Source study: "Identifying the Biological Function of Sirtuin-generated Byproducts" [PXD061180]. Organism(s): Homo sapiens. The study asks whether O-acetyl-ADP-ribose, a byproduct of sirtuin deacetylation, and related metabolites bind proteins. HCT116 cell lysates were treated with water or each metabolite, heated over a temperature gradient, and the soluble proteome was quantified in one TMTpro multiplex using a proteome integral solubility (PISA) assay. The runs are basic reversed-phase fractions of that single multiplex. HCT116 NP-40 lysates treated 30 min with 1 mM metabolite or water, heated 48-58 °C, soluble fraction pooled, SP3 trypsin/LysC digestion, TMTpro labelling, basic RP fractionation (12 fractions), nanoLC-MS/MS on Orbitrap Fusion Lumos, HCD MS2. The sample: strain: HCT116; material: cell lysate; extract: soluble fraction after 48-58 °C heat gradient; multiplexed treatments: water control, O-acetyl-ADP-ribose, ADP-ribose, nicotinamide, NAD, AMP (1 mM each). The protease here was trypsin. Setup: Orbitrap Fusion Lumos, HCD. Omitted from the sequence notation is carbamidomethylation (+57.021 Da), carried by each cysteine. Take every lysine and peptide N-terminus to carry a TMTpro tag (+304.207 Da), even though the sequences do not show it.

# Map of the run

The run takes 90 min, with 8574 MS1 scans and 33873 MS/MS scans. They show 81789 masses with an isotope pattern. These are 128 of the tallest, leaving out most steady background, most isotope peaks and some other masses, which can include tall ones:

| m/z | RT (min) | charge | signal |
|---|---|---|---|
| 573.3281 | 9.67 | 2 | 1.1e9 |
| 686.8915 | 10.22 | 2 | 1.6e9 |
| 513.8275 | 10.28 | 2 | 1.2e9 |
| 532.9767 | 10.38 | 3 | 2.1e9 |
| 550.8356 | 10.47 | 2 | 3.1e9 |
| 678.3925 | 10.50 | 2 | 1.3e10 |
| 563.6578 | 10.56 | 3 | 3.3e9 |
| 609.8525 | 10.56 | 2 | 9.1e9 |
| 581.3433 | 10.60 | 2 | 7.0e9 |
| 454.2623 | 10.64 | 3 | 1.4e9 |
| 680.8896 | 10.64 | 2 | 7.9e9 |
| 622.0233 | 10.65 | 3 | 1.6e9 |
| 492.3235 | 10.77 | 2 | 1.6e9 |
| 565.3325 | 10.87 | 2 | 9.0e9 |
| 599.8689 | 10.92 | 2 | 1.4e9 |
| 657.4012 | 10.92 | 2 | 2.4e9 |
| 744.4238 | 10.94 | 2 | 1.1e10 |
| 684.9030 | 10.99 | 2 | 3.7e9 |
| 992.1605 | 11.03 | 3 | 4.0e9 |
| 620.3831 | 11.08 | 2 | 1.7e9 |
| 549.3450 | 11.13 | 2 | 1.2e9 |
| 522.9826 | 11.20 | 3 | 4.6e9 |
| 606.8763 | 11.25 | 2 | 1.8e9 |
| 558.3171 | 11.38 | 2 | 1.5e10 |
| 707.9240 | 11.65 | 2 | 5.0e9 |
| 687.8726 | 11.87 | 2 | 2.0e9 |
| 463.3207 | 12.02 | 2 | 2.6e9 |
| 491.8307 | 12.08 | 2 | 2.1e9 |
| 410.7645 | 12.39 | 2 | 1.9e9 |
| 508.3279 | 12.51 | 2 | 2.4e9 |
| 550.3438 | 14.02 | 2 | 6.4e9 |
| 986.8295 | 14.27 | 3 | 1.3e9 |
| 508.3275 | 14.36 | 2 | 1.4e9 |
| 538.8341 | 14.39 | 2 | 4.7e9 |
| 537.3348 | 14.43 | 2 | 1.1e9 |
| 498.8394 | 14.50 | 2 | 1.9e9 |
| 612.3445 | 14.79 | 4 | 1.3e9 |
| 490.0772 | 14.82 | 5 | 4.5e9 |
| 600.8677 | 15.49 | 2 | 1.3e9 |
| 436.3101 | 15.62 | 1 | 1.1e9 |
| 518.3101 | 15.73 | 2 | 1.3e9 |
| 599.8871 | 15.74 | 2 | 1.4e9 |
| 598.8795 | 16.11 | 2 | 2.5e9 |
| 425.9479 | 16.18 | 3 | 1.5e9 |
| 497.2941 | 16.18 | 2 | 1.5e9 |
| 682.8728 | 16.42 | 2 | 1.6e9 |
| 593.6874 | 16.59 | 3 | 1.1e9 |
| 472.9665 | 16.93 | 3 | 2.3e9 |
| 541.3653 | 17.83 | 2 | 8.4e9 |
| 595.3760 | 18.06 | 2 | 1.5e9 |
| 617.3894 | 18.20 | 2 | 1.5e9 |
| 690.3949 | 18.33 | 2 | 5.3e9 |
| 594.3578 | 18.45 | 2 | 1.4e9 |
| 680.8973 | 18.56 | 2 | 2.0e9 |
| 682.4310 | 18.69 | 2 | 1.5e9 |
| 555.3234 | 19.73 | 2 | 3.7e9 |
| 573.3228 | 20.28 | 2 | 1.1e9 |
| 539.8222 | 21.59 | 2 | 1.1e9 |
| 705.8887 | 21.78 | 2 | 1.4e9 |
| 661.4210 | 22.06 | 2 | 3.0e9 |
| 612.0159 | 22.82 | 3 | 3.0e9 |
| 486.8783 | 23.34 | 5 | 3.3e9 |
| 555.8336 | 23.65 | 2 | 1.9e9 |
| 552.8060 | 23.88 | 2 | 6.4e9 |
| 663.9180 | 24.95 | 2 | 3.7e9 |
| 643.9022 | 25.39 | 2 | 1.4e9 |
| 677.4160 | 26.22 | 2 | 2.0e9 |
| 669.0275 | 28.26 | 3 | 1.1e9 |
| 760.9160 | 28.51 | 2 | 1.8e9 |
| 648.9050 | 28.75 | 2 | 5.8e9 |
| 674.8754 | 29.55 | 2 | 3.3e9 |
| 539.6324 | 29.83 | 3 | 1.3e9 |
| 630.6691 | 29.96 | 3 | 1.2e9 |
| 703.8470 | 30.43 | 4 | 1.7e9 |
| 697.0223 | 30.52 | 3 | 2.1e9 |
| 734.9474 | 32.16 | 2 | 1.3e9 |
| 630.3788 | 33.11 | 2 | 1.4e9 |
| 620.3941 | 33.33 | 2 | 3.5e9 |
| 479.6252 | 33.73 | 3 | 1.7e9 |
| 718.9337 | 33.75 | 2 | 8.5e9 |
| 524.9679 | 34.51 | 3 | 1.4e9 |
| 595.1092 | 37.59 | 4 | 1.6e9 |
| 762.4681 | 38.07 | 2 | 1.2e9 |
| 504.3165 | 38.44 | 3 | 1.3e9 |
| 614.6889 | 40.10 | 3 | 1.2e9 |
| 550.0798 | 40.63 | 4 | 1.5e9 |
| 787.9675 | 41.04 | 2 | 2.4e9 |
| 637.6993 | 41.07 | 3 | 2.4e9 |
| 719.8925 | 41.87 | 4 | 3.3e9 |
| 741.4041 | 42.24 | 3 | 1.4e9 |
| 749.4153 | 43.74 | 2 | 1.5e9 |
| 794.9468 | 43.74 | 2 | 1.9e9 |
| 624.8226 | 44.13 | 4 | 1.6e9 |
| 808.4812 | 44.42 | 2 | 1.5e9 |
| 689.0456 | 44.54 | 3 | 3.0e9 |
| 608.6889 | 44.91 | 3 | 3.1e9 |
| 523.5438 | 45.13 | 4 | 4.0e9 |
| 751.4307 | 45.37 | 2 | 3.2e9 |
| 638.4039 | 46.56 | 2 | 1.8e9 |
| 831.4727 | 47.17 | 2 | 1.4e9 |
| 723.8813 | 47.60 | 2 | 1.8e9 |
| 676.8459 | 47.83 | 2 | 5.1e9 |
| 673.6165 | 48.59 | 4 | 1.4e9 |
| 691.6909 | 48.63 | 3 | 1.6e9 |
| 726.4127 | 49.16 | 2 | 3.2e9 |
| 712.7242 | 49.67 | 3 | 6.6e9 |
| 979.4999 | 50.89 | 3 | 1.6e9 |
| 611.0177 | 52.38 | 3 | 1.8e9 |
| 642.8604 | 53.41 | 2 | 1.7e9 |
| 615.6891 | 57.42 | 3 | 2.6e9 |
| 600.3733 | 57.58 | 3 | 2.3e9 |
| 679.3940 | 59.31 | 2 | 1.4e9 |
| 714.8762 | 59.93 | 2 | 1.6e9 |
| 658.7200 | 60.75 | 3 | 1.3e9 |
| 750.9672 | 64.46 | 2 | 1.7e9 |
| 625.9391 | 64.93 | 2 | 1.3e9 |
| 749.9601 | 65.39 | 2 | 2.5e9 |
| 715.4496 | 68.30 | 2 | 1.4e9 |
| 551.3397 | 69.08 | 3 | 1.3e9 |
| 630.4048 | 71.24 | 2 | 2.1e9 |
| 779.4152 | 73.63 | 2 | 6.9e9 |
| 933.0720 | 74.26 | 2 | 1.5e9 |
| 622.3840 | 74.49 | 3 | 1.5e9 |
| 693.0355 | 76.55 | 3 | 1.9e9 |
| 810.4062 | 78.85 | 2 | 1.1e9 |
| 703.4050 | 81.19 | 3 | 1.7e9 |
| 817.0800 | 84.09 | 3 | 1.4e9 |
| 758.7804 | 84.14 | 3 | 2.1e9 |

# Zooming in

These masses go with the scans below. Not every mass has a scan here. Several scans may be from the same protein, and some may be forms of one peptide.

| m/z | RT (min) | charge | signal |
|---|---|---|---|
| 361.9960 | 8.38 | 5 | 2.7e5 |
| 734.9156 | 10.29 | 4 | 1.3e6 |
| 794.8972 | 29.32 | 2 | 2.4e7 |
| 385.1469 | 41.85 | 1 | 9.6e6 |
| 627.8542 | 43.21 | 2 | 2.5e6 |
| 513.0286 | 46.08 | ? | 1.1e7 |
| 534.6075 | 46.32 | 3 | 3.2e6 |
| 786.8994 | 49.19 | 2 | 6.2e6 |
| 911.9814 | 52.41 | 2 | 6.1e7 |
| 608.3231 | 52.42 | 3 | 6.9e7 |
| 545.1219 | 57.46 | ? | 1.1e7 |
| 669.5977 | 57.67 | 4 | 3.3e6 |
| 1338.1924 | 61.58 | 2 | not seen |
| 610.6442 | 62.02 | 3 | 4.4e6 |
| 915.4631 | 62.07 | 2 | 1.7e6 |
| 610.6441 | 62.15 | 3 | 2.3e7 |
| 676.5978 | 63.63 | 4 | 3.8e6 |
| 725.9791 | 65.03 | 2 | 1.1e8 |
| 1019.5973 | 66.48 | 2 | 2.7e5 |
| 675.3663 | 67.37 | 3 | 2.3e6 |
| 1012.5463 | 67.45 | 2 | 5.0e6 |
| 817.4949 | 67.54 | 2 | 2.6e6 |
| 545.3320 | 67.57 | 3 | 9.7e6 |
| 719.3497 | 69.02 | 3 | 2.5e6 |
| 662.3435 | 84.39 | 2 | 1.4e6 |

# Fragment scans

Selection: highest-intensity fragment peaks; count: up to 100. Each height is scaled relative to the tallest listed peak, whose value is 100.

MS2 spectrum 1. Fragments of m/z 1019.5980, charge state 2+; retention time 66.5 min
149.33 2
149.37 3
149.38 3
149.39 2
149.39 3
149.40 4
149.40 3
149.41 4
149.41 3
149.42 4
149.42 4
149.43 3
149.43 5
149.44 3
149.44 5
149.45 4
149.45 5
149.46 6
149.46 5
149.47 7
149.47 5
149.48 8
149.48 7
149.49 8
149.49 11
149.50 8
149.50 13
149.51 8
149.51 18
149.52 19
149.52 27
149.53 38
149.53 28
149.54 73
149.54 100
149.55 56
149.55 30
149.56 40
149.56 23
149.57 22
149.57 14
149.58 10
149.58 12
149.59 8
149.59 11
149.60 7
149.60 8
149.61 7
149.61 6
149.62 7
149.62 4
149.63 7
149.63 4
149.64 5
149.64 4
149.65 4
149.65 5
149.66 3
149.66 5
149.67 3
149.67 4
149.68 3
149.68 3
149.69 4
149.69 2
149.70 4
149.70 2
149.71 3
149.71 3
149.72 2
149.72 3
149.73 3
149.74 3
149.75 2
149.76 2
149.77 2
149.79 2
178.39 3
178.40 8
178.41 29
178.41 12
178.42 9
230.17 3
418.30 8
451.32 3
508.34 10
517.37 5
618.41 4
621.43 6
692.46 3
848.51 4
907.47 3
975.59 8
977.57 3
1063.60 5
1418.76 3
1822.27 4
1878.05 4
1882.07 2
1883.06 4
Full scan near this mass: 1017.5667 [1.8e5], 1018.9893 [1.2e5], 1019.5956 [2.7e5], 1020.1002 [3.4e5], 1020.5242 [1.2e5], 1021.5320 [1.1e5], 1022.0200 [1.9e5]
Assigned peaks: y1 = 451.32, y2 = 508.34, y3 = 621.43, y4 = 692.46, y6 = 975.59, b1 = 418.30, b2 = 517.37, b3 = 618.41, b5 = 848.51, b7 = 1063.60
Top candidate: LVTTEQSPWALGK 90%
Protein: Histone-lysine N-methyltransferase, H3 lysine-36 specific (NSD1, Q96L73)

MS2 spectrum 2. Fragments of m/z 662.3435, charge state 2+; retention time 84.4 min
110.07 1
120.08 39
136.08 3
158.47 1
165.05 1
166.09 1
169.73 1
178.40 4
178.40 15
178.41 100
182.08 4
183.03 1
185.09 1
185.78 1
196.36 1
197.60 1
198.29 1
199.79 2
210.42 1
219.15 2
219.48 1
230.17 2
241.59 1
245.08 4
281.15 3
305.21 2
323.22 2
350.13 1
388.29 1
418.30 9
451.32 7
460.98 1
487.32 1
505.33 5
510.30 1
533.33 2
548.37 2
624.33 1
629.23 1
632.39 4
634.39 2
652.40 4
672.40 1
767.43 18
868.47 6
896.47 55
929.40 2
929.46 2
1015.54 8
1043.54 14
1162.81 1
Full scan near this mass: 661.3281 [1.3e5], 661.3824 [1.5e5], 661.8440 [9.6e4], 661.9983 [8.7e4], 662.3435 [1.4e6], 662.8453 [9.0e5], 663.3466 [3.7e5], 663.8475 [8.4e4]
Assigned peaks: y1 = 182.08, y2 = 281.15, b1 = 418.30, b2 = 505.33, b3 = 652.40, b4 = 767.43, b5 = 896.47, b6 = 1043.54, b2-H2O = 487.32, b3-H2O = 634.39, a5 = 868.47, a6 = 1015.54, internal-DE = 245.08, internal-SFD = 350.13, imm. F = 120.08, imm. Y = 136.08, whole tag = 305.21
Top candidate: ISFDEFVY 99%
Protein: Plastin-3 (PLS3, P13797)

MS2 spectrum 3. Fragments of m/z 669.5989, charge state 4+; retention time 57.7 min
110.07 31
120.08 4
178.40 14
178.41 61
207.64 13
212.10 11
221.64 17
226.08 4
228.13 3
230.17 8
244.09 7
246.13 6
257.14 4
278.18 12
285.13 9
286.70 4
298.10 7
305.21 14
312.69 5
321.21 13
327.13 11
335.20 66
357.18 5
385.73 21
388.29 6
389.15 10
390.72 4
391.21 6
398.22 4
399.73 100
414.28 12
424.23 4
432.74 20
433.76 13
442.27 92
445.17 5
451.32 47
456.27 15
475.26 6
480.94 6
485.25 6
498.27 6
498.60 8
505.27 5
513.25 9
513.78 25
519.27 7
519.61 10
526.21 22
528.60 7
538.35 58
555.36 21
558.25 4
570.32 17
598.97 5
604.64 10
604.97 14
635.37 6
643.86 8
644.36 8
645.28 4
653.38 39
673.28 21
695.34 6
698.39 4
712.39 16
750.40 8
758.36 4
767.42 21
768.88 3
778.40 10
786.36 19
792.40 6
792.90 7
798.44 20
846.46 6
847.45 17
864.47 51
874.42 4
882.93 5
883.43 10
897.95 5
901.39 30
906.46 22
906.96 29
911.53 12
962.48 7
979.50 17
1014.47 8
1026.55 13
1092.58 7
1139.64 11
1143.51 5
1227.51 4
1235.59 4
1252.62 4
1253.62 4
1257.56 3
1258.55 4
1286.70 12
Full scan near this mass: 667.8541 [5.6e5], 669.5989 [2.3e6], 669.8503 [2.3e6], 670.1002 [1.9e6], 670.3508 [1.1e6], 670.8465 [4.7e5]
Assigned peaks: y1 = 451.32, y2 = 538.35, y3 = 653.38, y4 = 767.42, y5 = 864.47, y5^2 = 432.74, y6 = 979.50, y7 = 1092.58, y8 = 1252.62, y9^2 = 695.34, y10^2 = 768.88, y12^2 = 882.93, b1 = 442.27, b1^2 = 221.64, b2 = 555.36, b2^2 = 278.18, b3^2 = 335.20, b4 = 798.44, b4^2 = 399.73, b5 = 911.53, b5^2 = 456.27, b6 = 1026.55, b6^2 = 513.78, b7 = 1139.64, b7^2 = 570.32, b8 = 1286.70, b8^2 = 643.86, b9^2 = 712.39, b9^3 = 475.26, b10^2 = 792.40, b10^3 = 528.60, b12^2 = 906.46, b12^3 = 604.64, y3-H2O = 635.37, y4-NH3 = 750.40, y5-H2O = 846.46, y5-NH3 = 847.45, y5-NH3^2 = 424.23, y6-NH3 = 962.48, y8-NH3 = 1235.59, y12-NH3^2 = 874.42, b4-H2O^2 = 390.72, b4-NH3^2 = 391.21, b6-NH3^2 = 505.27, b12-NH3^2 = 897.95, a1 = 414.28, internal-PN = 212.10, internal-NE-H2O = 226.08, internal-LN = 228.13, internal-NE = 244.09, internal-FH-CO = 257.14, internal-FH = 285.13, internal-HC = 298.10, internal-DPN = 327.13, internal-LNE = 357.18, internal-CID = 389.15, internal-LFH = 398.22, internal-FHC = 445.17, internal-DLFH = 513.25, internal-HCID = 526.21, internal-LFHC = 558.25, imm. H = 110.07, imm. F = 120.08, whole tag = 305.21, b12^3 13C = 604.97, b8^2 13C = 644.36, b10^2 13C = 792.90, y12^2 13C = 883.43, b12^2 13C = 906.96, y8 13C = 1253.62
Top candidate: HLNEIDLFHCIDPNDSK 99%
Protein: Prostaglandin E synthase 3 (PTGES3, Q15185)

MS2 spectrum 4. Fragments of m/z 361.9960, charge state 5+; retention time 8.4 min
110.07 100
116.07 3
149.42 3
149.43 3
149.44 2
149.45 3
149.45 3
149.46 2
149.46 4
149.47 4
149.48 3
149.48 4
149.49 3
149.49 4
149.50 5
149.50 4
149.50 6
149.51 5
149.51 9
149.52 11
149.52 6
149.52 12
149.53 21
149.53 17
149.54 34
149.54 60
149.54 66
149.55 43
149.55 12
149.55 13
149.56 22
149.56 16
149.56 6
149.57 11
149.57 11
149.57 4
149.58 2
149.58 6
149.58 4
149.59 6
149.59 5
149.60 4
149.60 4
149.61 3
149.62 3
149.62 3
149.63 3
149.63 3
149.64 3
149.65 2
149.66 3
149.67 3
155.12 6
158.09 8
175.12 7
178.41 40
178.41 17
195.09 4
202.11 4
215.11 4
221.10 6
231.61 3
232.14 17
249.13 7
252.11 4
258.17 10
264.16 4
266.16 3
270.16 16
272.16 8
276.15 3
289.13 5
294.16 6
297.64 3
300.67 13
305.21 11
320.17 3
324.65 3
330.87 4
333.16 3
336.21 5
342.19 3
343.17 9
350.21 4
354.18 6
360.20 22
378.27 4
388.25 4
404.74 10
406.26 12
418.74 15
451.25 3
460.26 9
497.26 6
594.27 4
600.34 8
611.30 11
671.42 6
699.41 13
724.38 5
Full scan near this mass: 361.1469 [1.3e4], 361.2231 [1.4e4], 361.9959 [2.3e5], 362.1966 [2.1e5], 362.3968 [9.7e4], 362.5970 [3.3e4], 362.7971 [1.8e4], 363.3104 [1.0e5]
Assigned peaks: y1 = 175.12, y2 = 232.14, y3 = 360.20, y4 = 497.26, y4^2 = 249.13, y5 = 611.30, y6 = 724.38, b1 = 406.26, b2^2 = 272.16, b3 = 600.34, b3^2 = 300.67, b4 = 699.41, b4^2 = 350.21, b5^2 = 418.74, y1-NH3 = 158.09, y2-NH3 = 215.11, y3-H2O = 342.19, y3-NH3 = 343.17, y5-NH3 = 594.27, y5-NH3^2 = 297.64, y6-NH3^2 = 354.18, a1 = 378.27, a4 = 671.42, internal-HGV = 294.16, imm. H = 110.07, whole tag = 305.21
Top candidate: THGVHM[+15.9949]VLNHQGR 99%
Protein: Epithelial splicing regulatory protein 1 (ESRP1, Q6NXG1)

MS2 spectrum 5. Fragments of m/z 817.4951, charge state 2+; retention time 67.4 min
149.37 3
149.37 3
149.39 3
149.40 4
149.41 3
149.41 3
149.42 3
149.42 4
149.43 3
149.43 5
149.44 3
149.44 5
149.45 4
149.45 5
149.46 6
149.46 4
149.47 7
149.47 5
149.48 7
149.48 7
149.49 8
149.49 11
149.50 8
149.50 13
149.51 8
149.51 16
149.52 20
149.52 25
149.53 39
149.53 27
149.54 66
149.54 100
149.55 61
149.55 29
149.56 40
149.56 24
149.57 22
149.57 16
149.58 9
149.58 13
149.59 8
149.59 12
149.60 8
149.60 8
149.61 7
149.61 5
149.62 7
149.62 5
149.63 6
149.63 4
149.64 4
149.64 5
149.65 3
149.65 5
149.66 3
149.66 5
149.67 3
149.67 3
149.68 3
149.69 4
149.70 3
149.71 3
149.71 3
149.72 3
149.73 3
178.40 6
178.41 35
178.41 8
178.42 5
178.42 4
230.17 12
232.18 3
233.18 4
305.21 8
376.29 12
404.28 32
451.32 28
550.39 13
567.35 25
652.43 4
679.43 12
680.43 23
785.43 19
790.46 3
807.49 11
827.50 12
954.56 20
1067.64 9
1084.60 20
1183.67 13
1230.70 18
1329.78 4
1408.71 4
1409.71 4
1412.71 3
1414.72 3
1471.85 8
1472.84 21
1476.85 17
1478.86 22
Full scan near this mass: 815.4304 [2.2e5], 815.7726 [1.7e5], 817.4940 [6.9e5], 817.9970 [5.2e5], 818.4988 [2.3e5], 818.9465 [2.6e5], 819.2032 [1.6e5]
Assigned peaks: y1 = 451.32, y2 = 550.39, y3 = 679.43, y4 = 807.49, y5 = 954.56, y6 = 1067.64, y7 = 1230.70, b1 = 404.28, b2 = 567.35, b3 = 680.43, b4 = 827.50, b6 = 1084.60, b7 = 1183.67, y4-NH3 = 790.46, a1 = 376.29, a3 = 652.43, whole tag = 305.21
Top candidate: VYIFQEVK 99%
Protein: Plastin-3 (PLS3, P13797)

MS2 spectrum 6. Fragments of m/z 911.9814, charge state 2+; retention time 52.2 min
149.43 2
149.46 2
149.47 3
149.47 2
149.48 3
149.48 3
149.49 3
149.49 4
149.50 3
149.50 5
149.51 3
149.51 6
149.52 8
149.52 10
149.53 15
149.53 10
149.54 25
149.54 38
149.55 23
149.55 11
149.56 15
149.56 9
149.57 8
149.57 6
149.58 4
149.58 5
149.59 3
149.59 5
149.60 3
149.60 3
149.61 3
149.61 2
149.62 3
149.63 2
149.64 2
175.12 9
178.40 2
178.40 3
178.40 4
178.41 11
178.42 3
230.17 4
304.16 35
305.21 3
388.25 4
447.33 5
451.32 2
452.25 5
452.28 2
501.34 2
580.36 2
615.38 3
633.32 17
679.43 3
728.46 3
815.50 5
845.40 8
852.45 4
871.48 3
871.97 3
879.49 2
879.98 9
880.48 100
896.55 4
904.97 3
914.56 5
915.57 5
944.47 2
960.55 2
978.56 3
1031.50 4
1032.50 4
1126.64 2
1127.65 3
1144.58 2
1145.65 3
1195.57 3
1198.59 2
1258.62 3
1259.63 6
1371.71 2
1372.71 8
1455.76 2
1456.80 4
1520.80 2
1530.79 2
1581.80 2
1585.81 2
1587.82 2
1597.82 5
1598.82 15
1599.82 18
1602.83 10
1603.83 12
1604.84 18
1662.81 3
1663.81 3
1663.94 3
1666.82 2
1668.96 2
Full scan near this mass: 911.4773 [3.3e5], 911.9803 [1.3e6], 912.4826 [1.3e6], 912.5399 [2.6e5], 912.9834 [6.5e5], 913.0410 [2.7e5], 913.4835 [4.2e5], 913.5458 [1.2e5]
Assigned peaks: y1 = 175.12, y2 = 304.16, y5 = 633.32, y7 = 845.40, y8 = 944.47, y9 = 1031.50, y10 = 1144.58, y11 = 1258.62, y12 = 1371.71, b1 = 452.25, b5 = 879.49, b6 = 978.56, b2-CH4SO = 501.34, b3-CH4SO = 615.38, b4-CH4SO = 728.46, b5-CH4SO = 815.50, b6-CH4SO = 914.56, b6-H2O = 960.55, b8-CH4SO = 1126.64, parent-CH4SO^2 = 879.98, whole tag = 305.21, b6-CH4SO 13C = 915.57, y9 13C = 1032.50, b8-CH4SO 13C = 1127.65
Top candidate: M[+15.9949]INLSVPDTIDER 90%
Protein: Plastin-3 (PLS3, P13797) (or a close relative)

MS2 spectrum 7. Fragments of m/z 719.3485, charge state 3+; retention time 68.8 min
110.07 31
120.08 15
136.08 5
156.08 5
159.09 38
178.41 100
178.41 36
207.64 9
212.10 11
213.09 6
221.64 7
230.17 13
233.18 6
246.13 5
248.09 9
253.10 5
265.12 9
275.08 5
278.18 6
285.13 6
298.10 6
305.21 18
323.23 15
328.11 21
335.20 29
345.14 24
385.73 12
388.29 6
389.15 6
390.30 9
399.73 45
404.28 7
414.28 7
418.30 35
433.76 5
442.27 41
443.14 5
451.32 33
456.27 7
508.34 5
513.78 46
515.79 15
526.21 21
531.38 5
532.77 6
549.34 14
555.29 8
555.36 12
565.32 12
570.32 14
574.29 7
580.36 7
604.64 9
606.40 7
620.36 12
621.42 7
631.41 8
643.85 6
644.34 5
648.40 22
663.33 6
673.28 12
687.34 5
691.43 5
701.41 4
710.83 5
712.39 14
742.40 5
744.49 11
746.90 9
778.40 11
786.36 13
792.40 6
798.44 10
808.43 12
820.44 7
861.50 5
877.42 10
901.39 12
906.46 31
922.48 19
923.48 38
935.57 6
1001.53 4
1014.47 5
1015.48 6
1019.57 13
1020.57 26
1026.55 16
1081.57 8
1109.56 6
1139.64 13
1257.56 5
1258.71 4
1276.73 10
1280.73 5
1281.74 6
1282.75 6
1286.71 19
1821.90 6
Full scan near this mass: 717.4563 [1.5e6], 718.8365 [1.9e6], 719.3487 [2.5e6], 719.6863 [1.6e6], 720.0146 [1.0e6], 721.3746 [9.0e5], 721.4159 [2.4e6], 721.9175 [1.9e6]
Relative to scan 3, this peptide measures about 519.34 Da lighter. The peaks in common include that scan's b6^2, b7, b7^2, b8, b8^2, b9^2, b10^2 and b12^2. Shifted by that mass: that scan's y5 to 345.14 (y3 here).
Assigned peaks: y2 = 248.09, y3 = 345.14, b1 = 442.27, b1^2 = 221.64, b2 = 555.36, b2^2 = 278.18, b3^2 = 335.20, b4 = 798.44, b4^2 = 399.73, b5^2 = 456.27, b6 = 1026.55, b6^2 = 513.78, b7 = 1139.64, b7^2 = 570.32, b8 = 1286.71, b8^2 = 643.85, b9^2 = 712.39, b10^2 = 792.40, b12^2 = 906.46, y3-NH3 = 328.11, y4-NH3 = 443.14, a1 = 414.28, a8 = 1258.71, internal-CID = 389.15, internal-HCID = 526.21, imm. H = 110.07, imm. F = 120.08, whole tag = 305.21
Top candidate: HLNEIDLFHCIDPND 99%
Protein: Prostaglandin E synthase 3 (PTGES3, Q15185)

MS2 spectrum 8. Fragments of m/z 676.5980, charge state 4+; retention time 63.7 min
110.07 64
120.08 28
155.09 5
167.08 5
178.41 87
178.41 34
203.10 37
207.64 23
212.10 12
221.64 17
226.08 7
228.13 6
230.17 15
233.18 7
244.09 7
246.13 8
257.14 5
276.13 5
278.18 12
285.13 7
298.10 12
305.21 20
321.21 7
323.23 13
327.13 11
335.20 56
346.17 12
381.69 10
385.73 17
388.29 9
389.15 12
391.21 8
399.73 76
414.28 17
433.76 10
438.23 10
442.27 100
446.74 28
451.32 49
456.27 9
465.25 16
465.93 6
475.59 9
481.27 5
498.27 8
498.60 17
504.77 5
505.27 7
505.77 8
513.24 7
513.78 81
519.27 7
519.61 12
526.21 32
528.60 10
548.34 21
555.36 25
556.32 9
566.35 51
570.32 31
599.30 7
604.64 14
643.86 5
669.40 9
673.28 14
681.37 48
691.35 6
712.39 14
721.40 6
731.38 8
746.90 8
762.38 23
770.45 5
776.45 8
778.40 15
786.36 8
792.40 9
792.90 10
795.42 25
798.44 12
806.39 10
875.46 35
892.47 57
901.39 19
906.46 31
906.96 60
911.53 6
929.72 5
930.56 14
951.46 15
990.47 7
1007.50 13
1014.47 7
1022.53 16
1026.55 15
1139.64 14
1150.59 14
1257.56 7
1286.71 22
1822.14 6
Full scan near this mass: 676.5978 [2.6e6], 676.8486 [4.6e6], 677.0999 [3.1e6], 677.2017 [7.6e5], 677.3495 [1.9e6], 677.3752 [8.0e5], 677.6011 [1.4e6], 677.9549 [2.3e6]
Compared with scan 3, this peptide measures about 28.00 Da heavier. The peaks in common include that scan's b8, b8^2, b9^2, b10^2, b10^3, b12^2, b12^3 and y1. Moved by the same mass, divided by the ion's charge: that scan's y2 to 566.35, y3 to 681.37, y4 to 795.42, y5 to 892.47, y5^2 to 446.74.
Assigned peaks: y1 = 451.32, y2 = 566.35, y3 = 681.37, y4 = 795.42, y5 = 892.47, y5^2 = 446.74, y6 = 1007.50, b1 = 442.27, b1^2 = 221.64, b2 = 555.36, b2^2 = 278.18, b3 = 669.40, b3^2 = 335.20, b4 = 798.44, b4^2 = 399.73, b5 = 911.53, b5^2 = 456.27, b6 = 1026.55, b6^2 = 513.78, b7 = 1139.64, b7^2 = 570.32, b8 = 1286.71, b8^2 = 643.86, b9^2 = 712.39, b10^2 = 792.40, b10^3 = 528.60, b12^2 = 906.46, b12^3 = 604.64, y2-H2O = 548.34, y4-NH3 = 778.40, y5-NH3^2 = 438.23, y6-NH3 = 990.47, b4-NH3^2 = 391.21, b6-H2O^2 = 504.77, b6-NH3^2 = 505.27, a1 = 414.28, a4 = 770.45, internal-PN = 212.10, internal-NE-H2O = 226.08, internal-LN = 228.13, internal-NE = 244.09, internal-FH-CO = 257.14, internal-FH = 285.13, internal-HC = 298.10, internal-DPN = 327.13, internal-CID = 389.15, internal-DLFH = 513.24, internal-HCID = 526.21, imm. H = 110.07, imm. F = 120.08, whole tag = 305.21, b6-NH3^2 13C = 505.77, b10^2 13C = 792.90, b12^2 13C = 906.96
Top candidate: HLNEIDLFHCIDPNDS[+27.9949]K 90%
Protein: Prostaglandin E synthase 3 (PTGES3, Q15185)

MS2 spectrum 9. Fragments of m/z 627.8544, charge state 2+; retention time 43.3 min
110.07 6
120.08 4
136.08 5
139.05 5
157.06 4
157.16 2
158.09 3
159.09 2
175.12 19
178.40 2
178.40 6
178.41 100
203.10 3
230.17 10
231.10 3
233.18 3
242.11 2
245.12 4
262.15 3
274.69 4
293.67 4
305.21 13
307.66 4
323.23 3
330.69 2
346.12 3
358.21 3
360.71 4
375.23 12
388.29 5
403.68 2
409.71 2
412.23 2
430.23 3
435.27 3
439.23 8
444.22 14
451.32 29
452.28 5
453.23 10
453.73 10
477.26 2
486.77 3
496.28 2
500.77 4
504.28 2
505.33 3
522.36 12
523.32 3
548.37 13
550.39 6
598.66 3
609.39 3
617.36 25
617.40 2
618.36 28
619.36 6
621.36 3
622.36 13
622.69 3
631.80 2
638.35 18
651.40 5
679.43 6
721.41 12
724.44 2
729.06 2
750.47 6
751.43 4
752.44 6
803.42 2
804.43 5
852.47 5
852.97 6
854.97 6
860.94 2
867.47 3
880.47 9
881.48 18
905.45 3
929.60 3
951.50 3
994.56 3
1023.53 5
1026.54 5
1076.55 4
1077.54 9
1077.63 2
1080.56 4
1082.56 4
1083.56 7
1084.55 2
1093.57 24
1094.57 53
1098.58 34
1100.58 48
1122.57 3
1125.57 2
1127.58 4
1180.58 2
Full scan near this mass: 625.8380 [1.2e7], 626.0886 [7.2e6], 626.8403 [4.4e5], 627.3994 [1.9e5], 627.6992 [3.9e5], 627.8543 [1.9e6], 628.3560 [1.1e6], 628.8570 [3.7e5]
Assigned peaks: y1 = 175.12, y2 = 262.15, y3 = 375.23, y4 = 504.28, y5 = 617.36, y7 = 803.42, b1 = 452.28, b2 = 523.32, b3 = 638.35, b4 = 751.43, b5 = 880.47, y1-NH3 = 158.09, y2-NH3 = 245.12, y3-NH3 = 358.21, imm. F = 120.08, whole tag = 305.21
Top candidate: FADIELSR 65%; or FADIEISR 25%
Leucine and isoleucine cannot be told apart here.
Protein: Plastin-3 (PLS3, P13797) (or a close relative)

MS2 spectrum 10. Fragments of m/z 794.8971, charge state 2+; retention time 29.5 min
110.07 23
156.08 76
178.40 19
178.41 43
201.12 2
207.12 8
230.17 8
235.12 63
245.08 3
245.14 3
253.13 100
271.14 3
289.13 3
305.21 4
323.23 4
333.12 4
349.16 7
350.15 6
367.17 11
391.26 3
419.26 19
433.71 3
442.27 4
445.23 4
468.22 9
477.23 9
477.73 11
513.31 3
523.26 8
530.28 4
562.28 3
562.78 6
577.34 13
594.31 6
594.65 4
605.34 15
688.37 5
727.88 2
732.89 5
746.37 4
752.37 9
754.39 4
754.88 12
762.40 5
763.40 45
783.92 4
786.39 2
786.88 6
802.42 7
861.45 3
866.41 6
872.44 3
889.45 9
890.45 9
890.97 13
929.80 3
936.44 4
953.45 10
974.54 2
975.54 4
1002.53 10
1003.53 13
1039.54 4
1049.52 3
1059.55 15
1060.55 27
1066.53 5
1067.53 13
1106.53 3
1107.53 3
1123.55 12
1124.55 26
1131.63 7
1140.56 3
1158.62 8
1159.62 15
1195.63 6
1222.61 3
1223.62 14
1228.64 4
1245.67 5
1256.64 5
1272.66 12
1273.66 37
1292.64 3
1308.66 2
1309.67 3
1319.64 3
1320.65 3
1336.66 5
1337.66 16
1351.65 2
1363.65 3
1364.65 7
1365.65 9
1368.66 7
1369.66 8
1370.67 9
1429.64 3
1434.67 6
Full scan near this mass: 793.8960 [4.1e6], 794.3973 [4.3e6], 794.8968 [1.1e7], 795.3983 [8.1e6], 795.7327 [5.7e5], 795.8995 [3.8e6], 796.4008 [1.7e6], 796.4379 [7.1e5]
Assigned peaks: y1 = 156.08, y2 = 253.13, y3 = 367.17, y5 = 523.26, b1 = 419.26, b2 = 605.34, b3 = 752.37, b4 = 866.41, b5 = 953.45, b6 = 1066.53, b7 = 1123.55, b8 = 1222.61, b9 = 1336.66, y2-H2O = 235.12, y3-H2O = 349.16, y3-NH3 = 350.15, b3-CH4SO = 688.37, b4-CH4SO = 802.42, b5-CH4SO = 889.45, b6-CH4SO = 1002.53, b7-CH4SO = 1059.55, b7-NH3 = 1106.53, b8-CH4SO = 1158.62, b9-CH4SO = 1272.66, b9-NH3 = 1319.64, a1 = 391.26, a2 = 577.34, internal-GVN = 271.14, imm. H = 110.07, whole tag = 305.21, b5-CH4SO 13C = 890.45, b6-CH4SO 13C = 1003.53, b7-NH3 13C = 1107.53, b9-NH3 13C = 1320.65
Top candidate: NWM[+15.9949]NSLGVNPH 99%
Protein: Plastin-3 (PLS3, P13797)

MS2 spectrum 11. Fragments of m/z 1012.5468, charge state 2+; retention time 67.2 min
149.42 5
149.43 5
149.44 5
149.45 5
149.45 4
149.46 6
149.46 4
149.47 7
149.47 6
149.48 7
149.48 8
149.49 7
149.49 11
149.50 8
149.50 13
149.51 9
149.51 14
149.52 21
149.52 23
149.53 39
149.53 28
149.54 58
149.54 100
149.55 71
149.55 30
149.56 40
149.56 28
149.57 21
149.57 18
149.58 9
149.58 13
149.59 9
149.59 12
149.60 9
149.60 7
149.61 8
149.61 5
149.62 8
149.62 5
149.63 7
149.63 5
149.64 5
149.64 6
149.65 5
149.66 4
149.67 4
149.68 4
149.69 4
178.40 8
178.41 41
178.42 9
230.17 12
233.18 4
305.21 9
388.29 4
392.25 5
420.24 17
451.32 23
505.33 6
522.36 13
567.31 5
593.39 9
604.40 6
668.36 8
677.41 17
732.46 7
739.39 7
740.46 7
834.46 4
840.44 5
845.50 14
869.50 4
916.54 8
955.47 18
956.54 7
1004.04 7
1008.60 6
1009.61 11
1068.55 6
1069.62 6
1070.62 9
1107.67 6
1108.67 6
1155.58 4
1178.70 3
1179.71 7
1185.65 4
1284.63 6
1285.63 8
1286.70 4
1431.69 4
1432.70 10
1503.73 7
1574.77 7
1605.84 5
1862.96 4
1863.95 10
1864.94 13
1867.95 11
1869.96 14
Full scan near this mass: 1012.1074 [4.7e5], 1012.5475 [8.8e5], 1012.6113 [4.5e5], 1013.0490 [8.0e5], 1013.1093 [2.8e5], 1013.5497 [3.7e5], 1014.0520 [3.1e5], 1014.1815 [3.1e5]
Assigned peaks: y1 = 451.32, y2 = 522.36, y3 = 593.39, y4 = 740.46, y5 = 869.50, y6 = 956.54, y7 = 1069.62, b1 = 420.24, b2 = 567.31, b3 = 668.36, b4 = 739.39, b5 = 840.44, b6 = 955.47, b7 = 1068.55, b8 = 1155.58, b9 = 1284.63, b10 = 1431.69, y2-NH3 = 505.33, a1 = 392.25, parent-NH3^2 = 1004.04, whole tag = 305.21, b9 13C = 1285.63
Top candidate: DFTATDLSEFAAK 90%
Protein: 3-ketoacyl-CoA thiolase, mitochondrial (ACAA2, P42765)

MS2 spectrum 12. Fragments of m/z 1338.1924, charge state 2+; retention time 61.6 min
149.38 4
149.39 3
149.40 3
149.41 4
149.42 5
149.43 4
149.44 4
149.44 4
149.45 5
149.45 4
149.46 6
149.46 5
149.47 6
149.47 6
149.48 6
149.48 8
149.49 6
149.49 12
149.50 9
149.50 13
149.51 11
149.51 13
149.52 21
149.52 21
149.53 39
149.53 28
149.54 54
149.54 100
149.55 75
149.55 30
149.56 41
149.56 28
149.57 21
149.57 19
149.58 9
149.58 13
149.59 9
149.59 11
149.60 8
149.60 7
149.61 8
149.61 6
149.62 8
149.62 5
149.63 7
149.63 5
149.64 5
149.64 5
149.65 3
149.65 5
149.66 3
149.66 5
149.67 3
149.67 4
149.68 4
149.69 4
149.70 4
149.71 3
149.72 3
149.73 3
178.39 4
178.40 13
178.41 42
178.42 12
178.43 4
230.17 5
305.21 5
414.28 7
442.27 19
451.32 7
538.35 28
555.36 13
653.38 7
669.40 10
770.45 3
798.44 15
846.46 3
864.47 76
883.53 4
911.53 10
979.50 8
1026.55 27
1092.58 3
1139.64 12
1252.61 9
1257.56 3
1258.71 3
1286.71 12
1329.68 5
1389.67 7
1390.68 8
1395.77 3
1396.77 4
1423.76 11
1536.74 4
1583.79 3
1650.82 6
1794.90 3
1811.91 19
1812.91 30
The same neutral mass as scan 3, at another charge, but 4 min later. Recurring here: scan 3's b8, y1, y2, y3, y5, y6, y7 and y8.
Assigned peaks: y1 = 451.32, y2 = 538.35, y3 = 653.38, y5 = 864.47, y6 = 979.50, y7 = 1092.58, y8 = 1252.61, y9 = 1389.67, y10 = 1536.74, b1 = 442.27, b2 = 555.36, b3 = 669.40, b4 = 798.44, b5 = 911.53, b6 = 1026.55, b7 = 1139.64, b8 = 1286.71, b9 = 1423.76, b10 = 1583.79, b12 = 1811.91, y5-H2O = 846.46, a1 = 414.28, a4 = 770.45, a5 = 883.53, a8 = 1258.71, a9 = 1395.77, parent-NH3^2 = 1329.68, whole tag = 305.21, y9 13C = 1390.68, a9 13C = 1396.77, b12 13C = 1812.91
Top candidate: HLNEIDLFHCIDPNDSK 99%
Protein: Prostaglandin E synthase 3 (PTGES3, Q15185)

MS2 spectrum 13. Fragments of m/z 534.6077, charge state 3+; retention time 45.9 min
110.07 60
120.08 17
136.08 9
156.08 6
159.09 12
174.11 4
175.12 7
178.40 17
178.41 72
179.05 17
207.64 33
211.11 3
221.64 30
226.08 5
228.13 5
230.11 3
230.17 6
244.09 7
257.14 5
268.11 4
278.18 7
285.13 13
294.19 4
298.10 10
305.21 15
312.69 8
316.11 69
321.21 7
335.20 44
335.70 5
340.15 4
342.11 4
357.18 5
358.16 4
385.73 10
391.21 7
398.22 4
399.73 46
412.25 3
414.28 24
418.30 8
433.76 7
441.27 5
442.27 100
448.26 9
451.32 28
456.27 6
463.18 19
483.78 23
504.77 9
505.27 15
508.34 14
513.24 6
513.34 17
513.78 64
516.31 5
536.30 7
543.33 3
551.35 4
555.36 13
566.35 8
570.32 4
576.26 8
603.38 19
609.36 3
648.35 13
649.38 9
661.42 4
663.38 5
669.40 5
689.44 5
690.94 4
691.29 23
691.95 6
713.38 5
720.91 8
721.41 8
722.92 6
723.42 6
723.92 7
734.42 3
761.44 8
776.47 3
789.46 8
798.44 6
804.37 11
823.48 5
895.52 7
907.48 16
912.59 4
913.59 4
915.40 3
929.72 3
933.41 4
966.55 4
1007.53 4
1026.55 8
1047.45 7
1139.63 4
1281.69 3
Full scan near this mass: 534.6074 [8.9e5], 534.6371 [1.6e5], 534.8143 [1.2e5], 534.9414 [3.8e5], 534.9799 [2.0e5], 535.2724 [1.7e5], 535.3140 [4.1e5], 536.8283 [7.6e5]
Relative to scan 7, the neutral mass is about 554.22 Da lighter. The peaks in common include scan 7's b3^2, b4, b4^2, b5^2, b6, b6^2, b7 and b7^2.
Assigned peaks: y1 = 179.05, y2 = 316.11, y3 = 463.18, y4 = 576.26, y5 = 691.29, y6 = 804.37, y7 = 933.41, y8 = 1047.45, b1 = 442.27, b1^2 = 221.64, b2 = 555.36, b2^2 = 278.18, b3 = 669.40, b3^2 = 335.20, b4 = 798.44, b4^2 = 399.73, b5^2 = 456.27, b6 = 1026.55, b6^2 = 513.78, b7 = 1139.63, b7^2 = 570.32, y2-H2O = 298.10, y7-H2O = 915.40, b4-NH3^2 = 391.21, b6-H2O^2 = 504.77, b6-NH3^2 = 505.27, a1 = 414.28, internal-NE-H2O = 226.08, internal-LN = 228.13, internal-NE = 244.09, internal-FH-CO = 257.14, internal-FH = 285.13, internal-EID-H2O = 340.15, internal-LNE = 357.18, internal-EID = 358.16, internal-LFH = 398.22, internal-DLFH = 513.24, imm. H = 110.07, imm. F = 120.08, whole tag = 305.21
Top candidate: HLNEIDLFHC 99%
Protein: Prostaglandin E synthase 3 (PTGES3, Q15185)

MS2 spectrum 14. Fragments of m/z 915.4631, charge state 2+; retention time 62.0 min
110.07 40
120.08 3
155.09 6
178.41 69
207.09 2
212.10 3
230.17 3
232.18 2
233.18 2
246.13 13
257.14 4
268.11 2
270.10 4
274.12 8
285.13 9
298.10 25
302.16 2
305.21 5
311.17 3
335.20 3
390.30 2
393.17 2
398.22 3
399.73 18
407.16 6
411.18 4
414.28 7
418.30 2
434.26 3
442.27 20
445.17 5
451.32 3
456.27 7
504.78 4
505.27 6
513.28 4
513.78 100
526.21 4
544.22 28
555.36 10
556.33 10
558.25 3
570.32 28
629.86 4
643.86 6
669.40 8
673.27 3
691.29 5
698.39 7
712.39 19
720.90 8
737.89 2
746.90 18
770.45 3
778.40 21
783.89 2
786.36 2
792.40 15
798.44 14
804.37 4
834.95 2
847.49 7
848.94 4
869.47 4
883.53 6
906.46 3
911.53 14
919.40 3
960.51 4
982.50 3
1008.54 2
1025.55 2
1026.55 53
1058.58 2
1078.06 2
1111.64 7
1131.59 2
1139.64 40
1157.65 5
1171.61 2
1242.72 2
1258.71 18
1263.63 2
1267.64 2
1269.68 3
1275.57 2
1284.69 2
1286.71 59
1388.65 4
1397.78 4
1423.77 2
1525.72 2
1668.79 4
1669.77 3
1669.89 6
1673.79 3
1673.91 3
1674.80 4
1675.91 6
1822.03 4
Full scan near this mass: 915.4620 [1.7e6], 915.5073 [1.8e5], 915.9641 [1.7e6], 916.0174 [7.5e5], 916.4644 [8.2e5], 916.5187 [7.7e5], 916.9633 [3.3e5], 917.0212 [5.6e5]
Against scan 13, the neutral mass is about 228.11 Da heavier. The peaks in common include that scan's b1, b2, b3, b4, b6, b6^2, b7 and b7^2. Moved by the same mass: scan 13's y1 to 407.16 (y3 here), y2 to 544.22 (y4 here), y3 to 691.29 (y5 here), y4 to 804.37 (y6 here), y5 to 919.40 (y7 here).
Assigned peaks: y3 = 407.16, y4 = 544.22, y5 = 691.29, y6 = 804.37, y7 = 919.40, y10 = 1275.57, y11 = 1388.65, b1 = 442.27, b2 = 555.36, b3 = 669.40, b4 = 798.44, b5 = 911.53, b6 = 1026.55, b6^2 = 513.78, b7 = 1139.64, b7^2 = 570.32, b8 = 1286.71, b8^2 = 643.86, b9 = 1423.77, b9^2 = 712.39, b10^2 = 792.40, b11^2 = 848.94, y4-H2O = 526.21, y5-H2O = 673.27, y6-H2O = 786.36, b6-H2O = 1008.54, b6-H2O^2 = 504.78, b6-NH3^2 = 505.27, b8-NH3 = 1269.68, b10-NH3^2 = 783.89, a1 = 414.28, a4 = 770.45, a5 = 883.53, a7 = 1111.64, a8 = 1258.71, parent-H2O^2 = 906.46, internal-CI-CO = 246.13, internal-FH-CO = 257.14, internal-HC-CO = 270.10, internal-CI = 274.12, internal-FH = 285.13, internal-HC = 298.10, internal-LFH = 398.22, internal-HCI = 411.18, internal-FHC = 445.17, internal-LFHC = 558.25, imm. H = 110.07, imm. F = 120.08, whole tag = 305.21
Top candidate: HLNEIDLFHCID 99%
Protein: Prostaglandin E synthase 3 (PTGES3, Q15185)

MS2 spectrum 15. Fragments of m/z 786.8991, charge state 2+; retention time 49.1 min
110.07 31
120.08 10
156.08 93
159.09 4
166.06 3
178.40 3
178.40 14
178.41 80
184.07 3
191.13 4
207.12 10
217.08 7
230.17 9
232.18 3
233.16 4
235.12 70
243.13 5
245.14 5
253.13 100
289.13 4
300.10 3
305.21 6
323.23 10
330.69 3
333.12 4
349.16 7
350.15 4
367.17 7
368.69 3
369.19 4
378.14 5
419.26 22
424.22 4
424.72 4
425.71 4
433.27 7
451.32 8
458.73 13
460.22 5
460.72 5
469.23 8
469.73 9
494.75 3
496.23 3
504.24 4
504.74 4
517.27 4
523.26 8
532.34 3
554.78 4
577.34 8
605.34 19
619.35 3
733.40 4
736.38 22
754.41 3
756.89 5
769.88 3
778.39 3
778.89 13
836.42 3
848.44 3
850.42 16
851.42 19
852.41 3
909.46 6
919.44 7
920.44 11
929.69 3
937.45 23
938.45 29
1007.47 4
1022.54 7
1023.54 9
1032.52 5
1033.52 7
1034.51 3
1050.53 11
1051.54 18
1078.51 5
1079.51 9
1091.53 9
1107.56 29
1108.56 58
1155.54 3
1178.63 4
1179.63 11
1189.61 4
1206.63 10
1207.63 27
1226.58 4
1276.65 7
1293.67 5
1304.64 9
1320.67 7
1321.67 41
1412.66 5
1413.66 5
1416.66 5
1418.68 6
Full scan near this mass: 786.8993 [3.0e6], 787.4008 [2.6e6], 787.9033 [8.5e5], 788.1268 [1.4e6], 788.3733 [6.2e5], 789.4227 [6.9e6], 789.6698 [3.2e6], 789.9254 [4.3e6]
Compared with scan 10, this peptide measures about 16.00 Da lighter. The peaks in common include scan 10's b1, b2, y1, y2, y3 and y5. Shifted by that mass: that scan's b3 to 736.38, b4 to 850.42, b5 to 937.45, b6 to 1050.53, b7 to 1107.56.
Assigned peaks: y1 = 156.08, y2 = 253.13, y3 = 367.17, y5 = 523.26, b1 = 419.26, b2 = 605.34, b3 = 736.38, b4 = 850.42, b5 = 937.45, b6 = 1050.53, b7 = 1107.56, b8 = 1206.63, b9 = 1320.67, y2-H2O = 235.12, y3-H2O = 349.16, y3-NH3 = 350.15, b5-H2O = 919.44, b6-H2O = 1032.52, b8-NH3 = 1189.61, a2 = 577.34, a5 = 909.46, a6 = 1022.54, a8 = 1178.63, parent-NH3^2 = 778.39, internal-MNS = 333.12, imm. H = 110.07, imm. W = 159.09, whole tag = 305.21
Top candidate: NWMNSLGVNPH 99%
Protein: Plastin-3 (PLS3, P13797)

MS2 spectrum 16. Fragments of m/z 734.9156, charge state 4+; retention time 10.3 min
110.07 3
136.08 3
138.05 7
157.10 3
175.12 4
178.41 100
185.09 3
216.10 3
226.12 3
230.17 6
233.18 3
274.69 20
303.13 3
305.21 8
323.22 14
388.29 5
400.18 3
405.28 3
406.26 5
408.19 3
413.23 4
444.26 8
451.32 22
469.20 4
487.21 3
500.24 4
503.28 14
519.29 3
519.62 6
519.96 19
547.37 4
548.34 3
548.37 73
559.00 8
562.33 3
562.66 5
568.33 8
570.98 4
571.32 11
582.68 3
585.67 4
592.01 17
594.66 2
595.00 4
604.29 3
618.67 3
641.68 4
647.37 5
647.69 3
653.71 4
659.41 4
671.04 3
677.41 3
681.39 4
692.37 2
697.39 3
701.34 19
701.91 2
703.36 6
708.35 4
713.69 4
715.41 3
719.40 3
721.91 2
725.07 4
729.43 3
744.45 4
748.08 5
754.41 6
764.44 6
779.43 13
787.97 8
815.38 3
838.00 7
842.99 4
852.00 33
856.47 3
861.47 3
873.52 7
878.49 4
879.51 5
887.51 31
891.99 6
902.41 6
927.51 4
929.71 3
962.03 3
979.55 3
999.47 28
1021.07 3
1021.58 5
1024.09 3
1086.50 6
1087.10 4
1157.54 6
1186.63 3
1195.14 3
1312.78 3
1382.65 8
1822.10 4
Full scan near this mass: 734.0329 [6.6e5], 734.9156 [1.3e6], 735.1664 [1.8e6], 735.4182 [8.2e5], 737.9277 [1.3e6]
Assigned peaks: y1 = 451.32, y2 = 548.37, y2^2 = 274.69, y3 = 677.41, y4 = 764.44, y5 = 878.49, b8^2 = 744.45, b9^2 = 787.97, b10^2 = 852.00, b10^3 = 568.33, b11^2 = 887.51, b11^3 = 592.01, b15^2 = 1087.10, b15^3 = 725.07, b17^2 = 1195.14, y3-H2O = 659.41, y5-NH3 = 861.47, b10-H2O^2 = 842.99, b14-H2O^2 = 1021.07, b14-NH3^2 = 1021.58, b17-NH3^2 = 1186.63, parent^3 = 979.55, internal-STN = 303.13, internal-PSTN = 400.18, internal-PSTNS = 487.21, whole tag = 305.21
Top candidate: RKPPTANNSQAPSTNSEPK 99%
Protein: Serine/threonine-protein kinase tousled-like 1 (TLK1, Q9UKI8)

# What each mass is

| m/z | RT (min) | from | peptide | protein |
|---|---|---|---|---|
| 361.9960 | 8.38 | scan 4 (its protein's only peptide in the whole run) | THGVHM[+15.9949]VLNHQGR | ESRP1 (rests on one peptide) |
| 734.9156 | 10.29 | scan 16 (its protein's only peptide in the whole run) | RKPPTANNSQAPSTNSEPK | TLK1 (rests on one peptide) |
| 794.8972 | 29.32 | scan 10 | NWM[+15.9949]NSLGVNPH | PLS3 |
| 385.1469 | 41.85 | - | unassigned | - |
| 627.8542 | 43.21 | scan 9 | FADIELSR (I or L uncertain) | PLS3 (or a close relative) |
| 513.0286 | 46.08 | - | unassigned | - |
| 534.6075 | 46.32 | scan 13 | HLNEIDLFHC | PTGES3 |
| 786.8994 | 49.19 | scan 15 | NWMNSLGVNPH | PLS3 |
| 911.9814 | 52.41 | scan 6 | M[+15.9949]INLSVPDTIDER | PLS3 (or a close relative) |
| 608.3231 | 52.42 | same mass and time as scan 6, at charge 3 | M[+15.9949]INLSVPDTIDER | PLS3 (or a close relative) |
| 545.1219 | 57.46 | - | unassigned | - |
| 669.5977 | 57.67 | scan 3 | HLNEIDLFHCIDPNDSK | PTGES3 |
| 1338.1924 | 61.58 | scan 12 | HLNEIDLFHCIDPNDSK | PTGES3 |
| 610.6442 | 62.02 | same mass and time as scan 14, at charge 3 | HLNEIDLFHCID | PTGES3 |
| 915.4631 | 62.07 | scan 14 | HLNEIDLFHCID | PTGES3 |
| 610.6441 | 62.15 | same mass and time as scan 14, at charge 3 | HLNEIDLFHCID | PTGES3 |
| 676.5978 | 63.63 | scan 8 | HLNEIDLFHCIDPNDS[+27.9949]K | PTGES3 |
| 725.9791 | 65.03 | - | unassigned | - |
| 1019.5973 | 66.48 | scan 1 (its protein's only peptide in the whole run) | LVTTEQSPWALGK | NSD1 (rests on one peptide) |
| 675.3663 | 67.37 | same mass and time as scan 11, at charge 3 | DFTATDLSEFAAK | ACAA2 |
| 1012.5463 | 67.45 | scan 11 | DFTATDLSEFAAK | ACAA2 |
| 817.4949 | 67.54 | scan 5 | VYIFQEVK | PLS3 |
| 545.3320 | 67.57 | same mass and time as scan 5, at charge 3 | VYIFQEVK | PLS3 |
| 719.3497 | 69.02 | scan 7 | HLNEIDLFHCIDPND | PTGES3 |
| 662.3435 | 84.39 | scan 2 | ISFDEFVY | PLS3 |

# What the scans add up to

- Scans 2, 5, 6, 9, 10 and 15: 5 peptides of Plastin-3 (PLS3, P13797). These scans cover residues 72-85, 169-181, 240-247 and 405-415 of its 630 residues. 2 of the peptides could also come from a close relative.
- Scans 3, 7, 8, 12, 13 and 14: 4 peptides of Prostaglandin E synthase 3 (PTGES3, Q15185). These scans cover residues 49-65 of its 160 residues.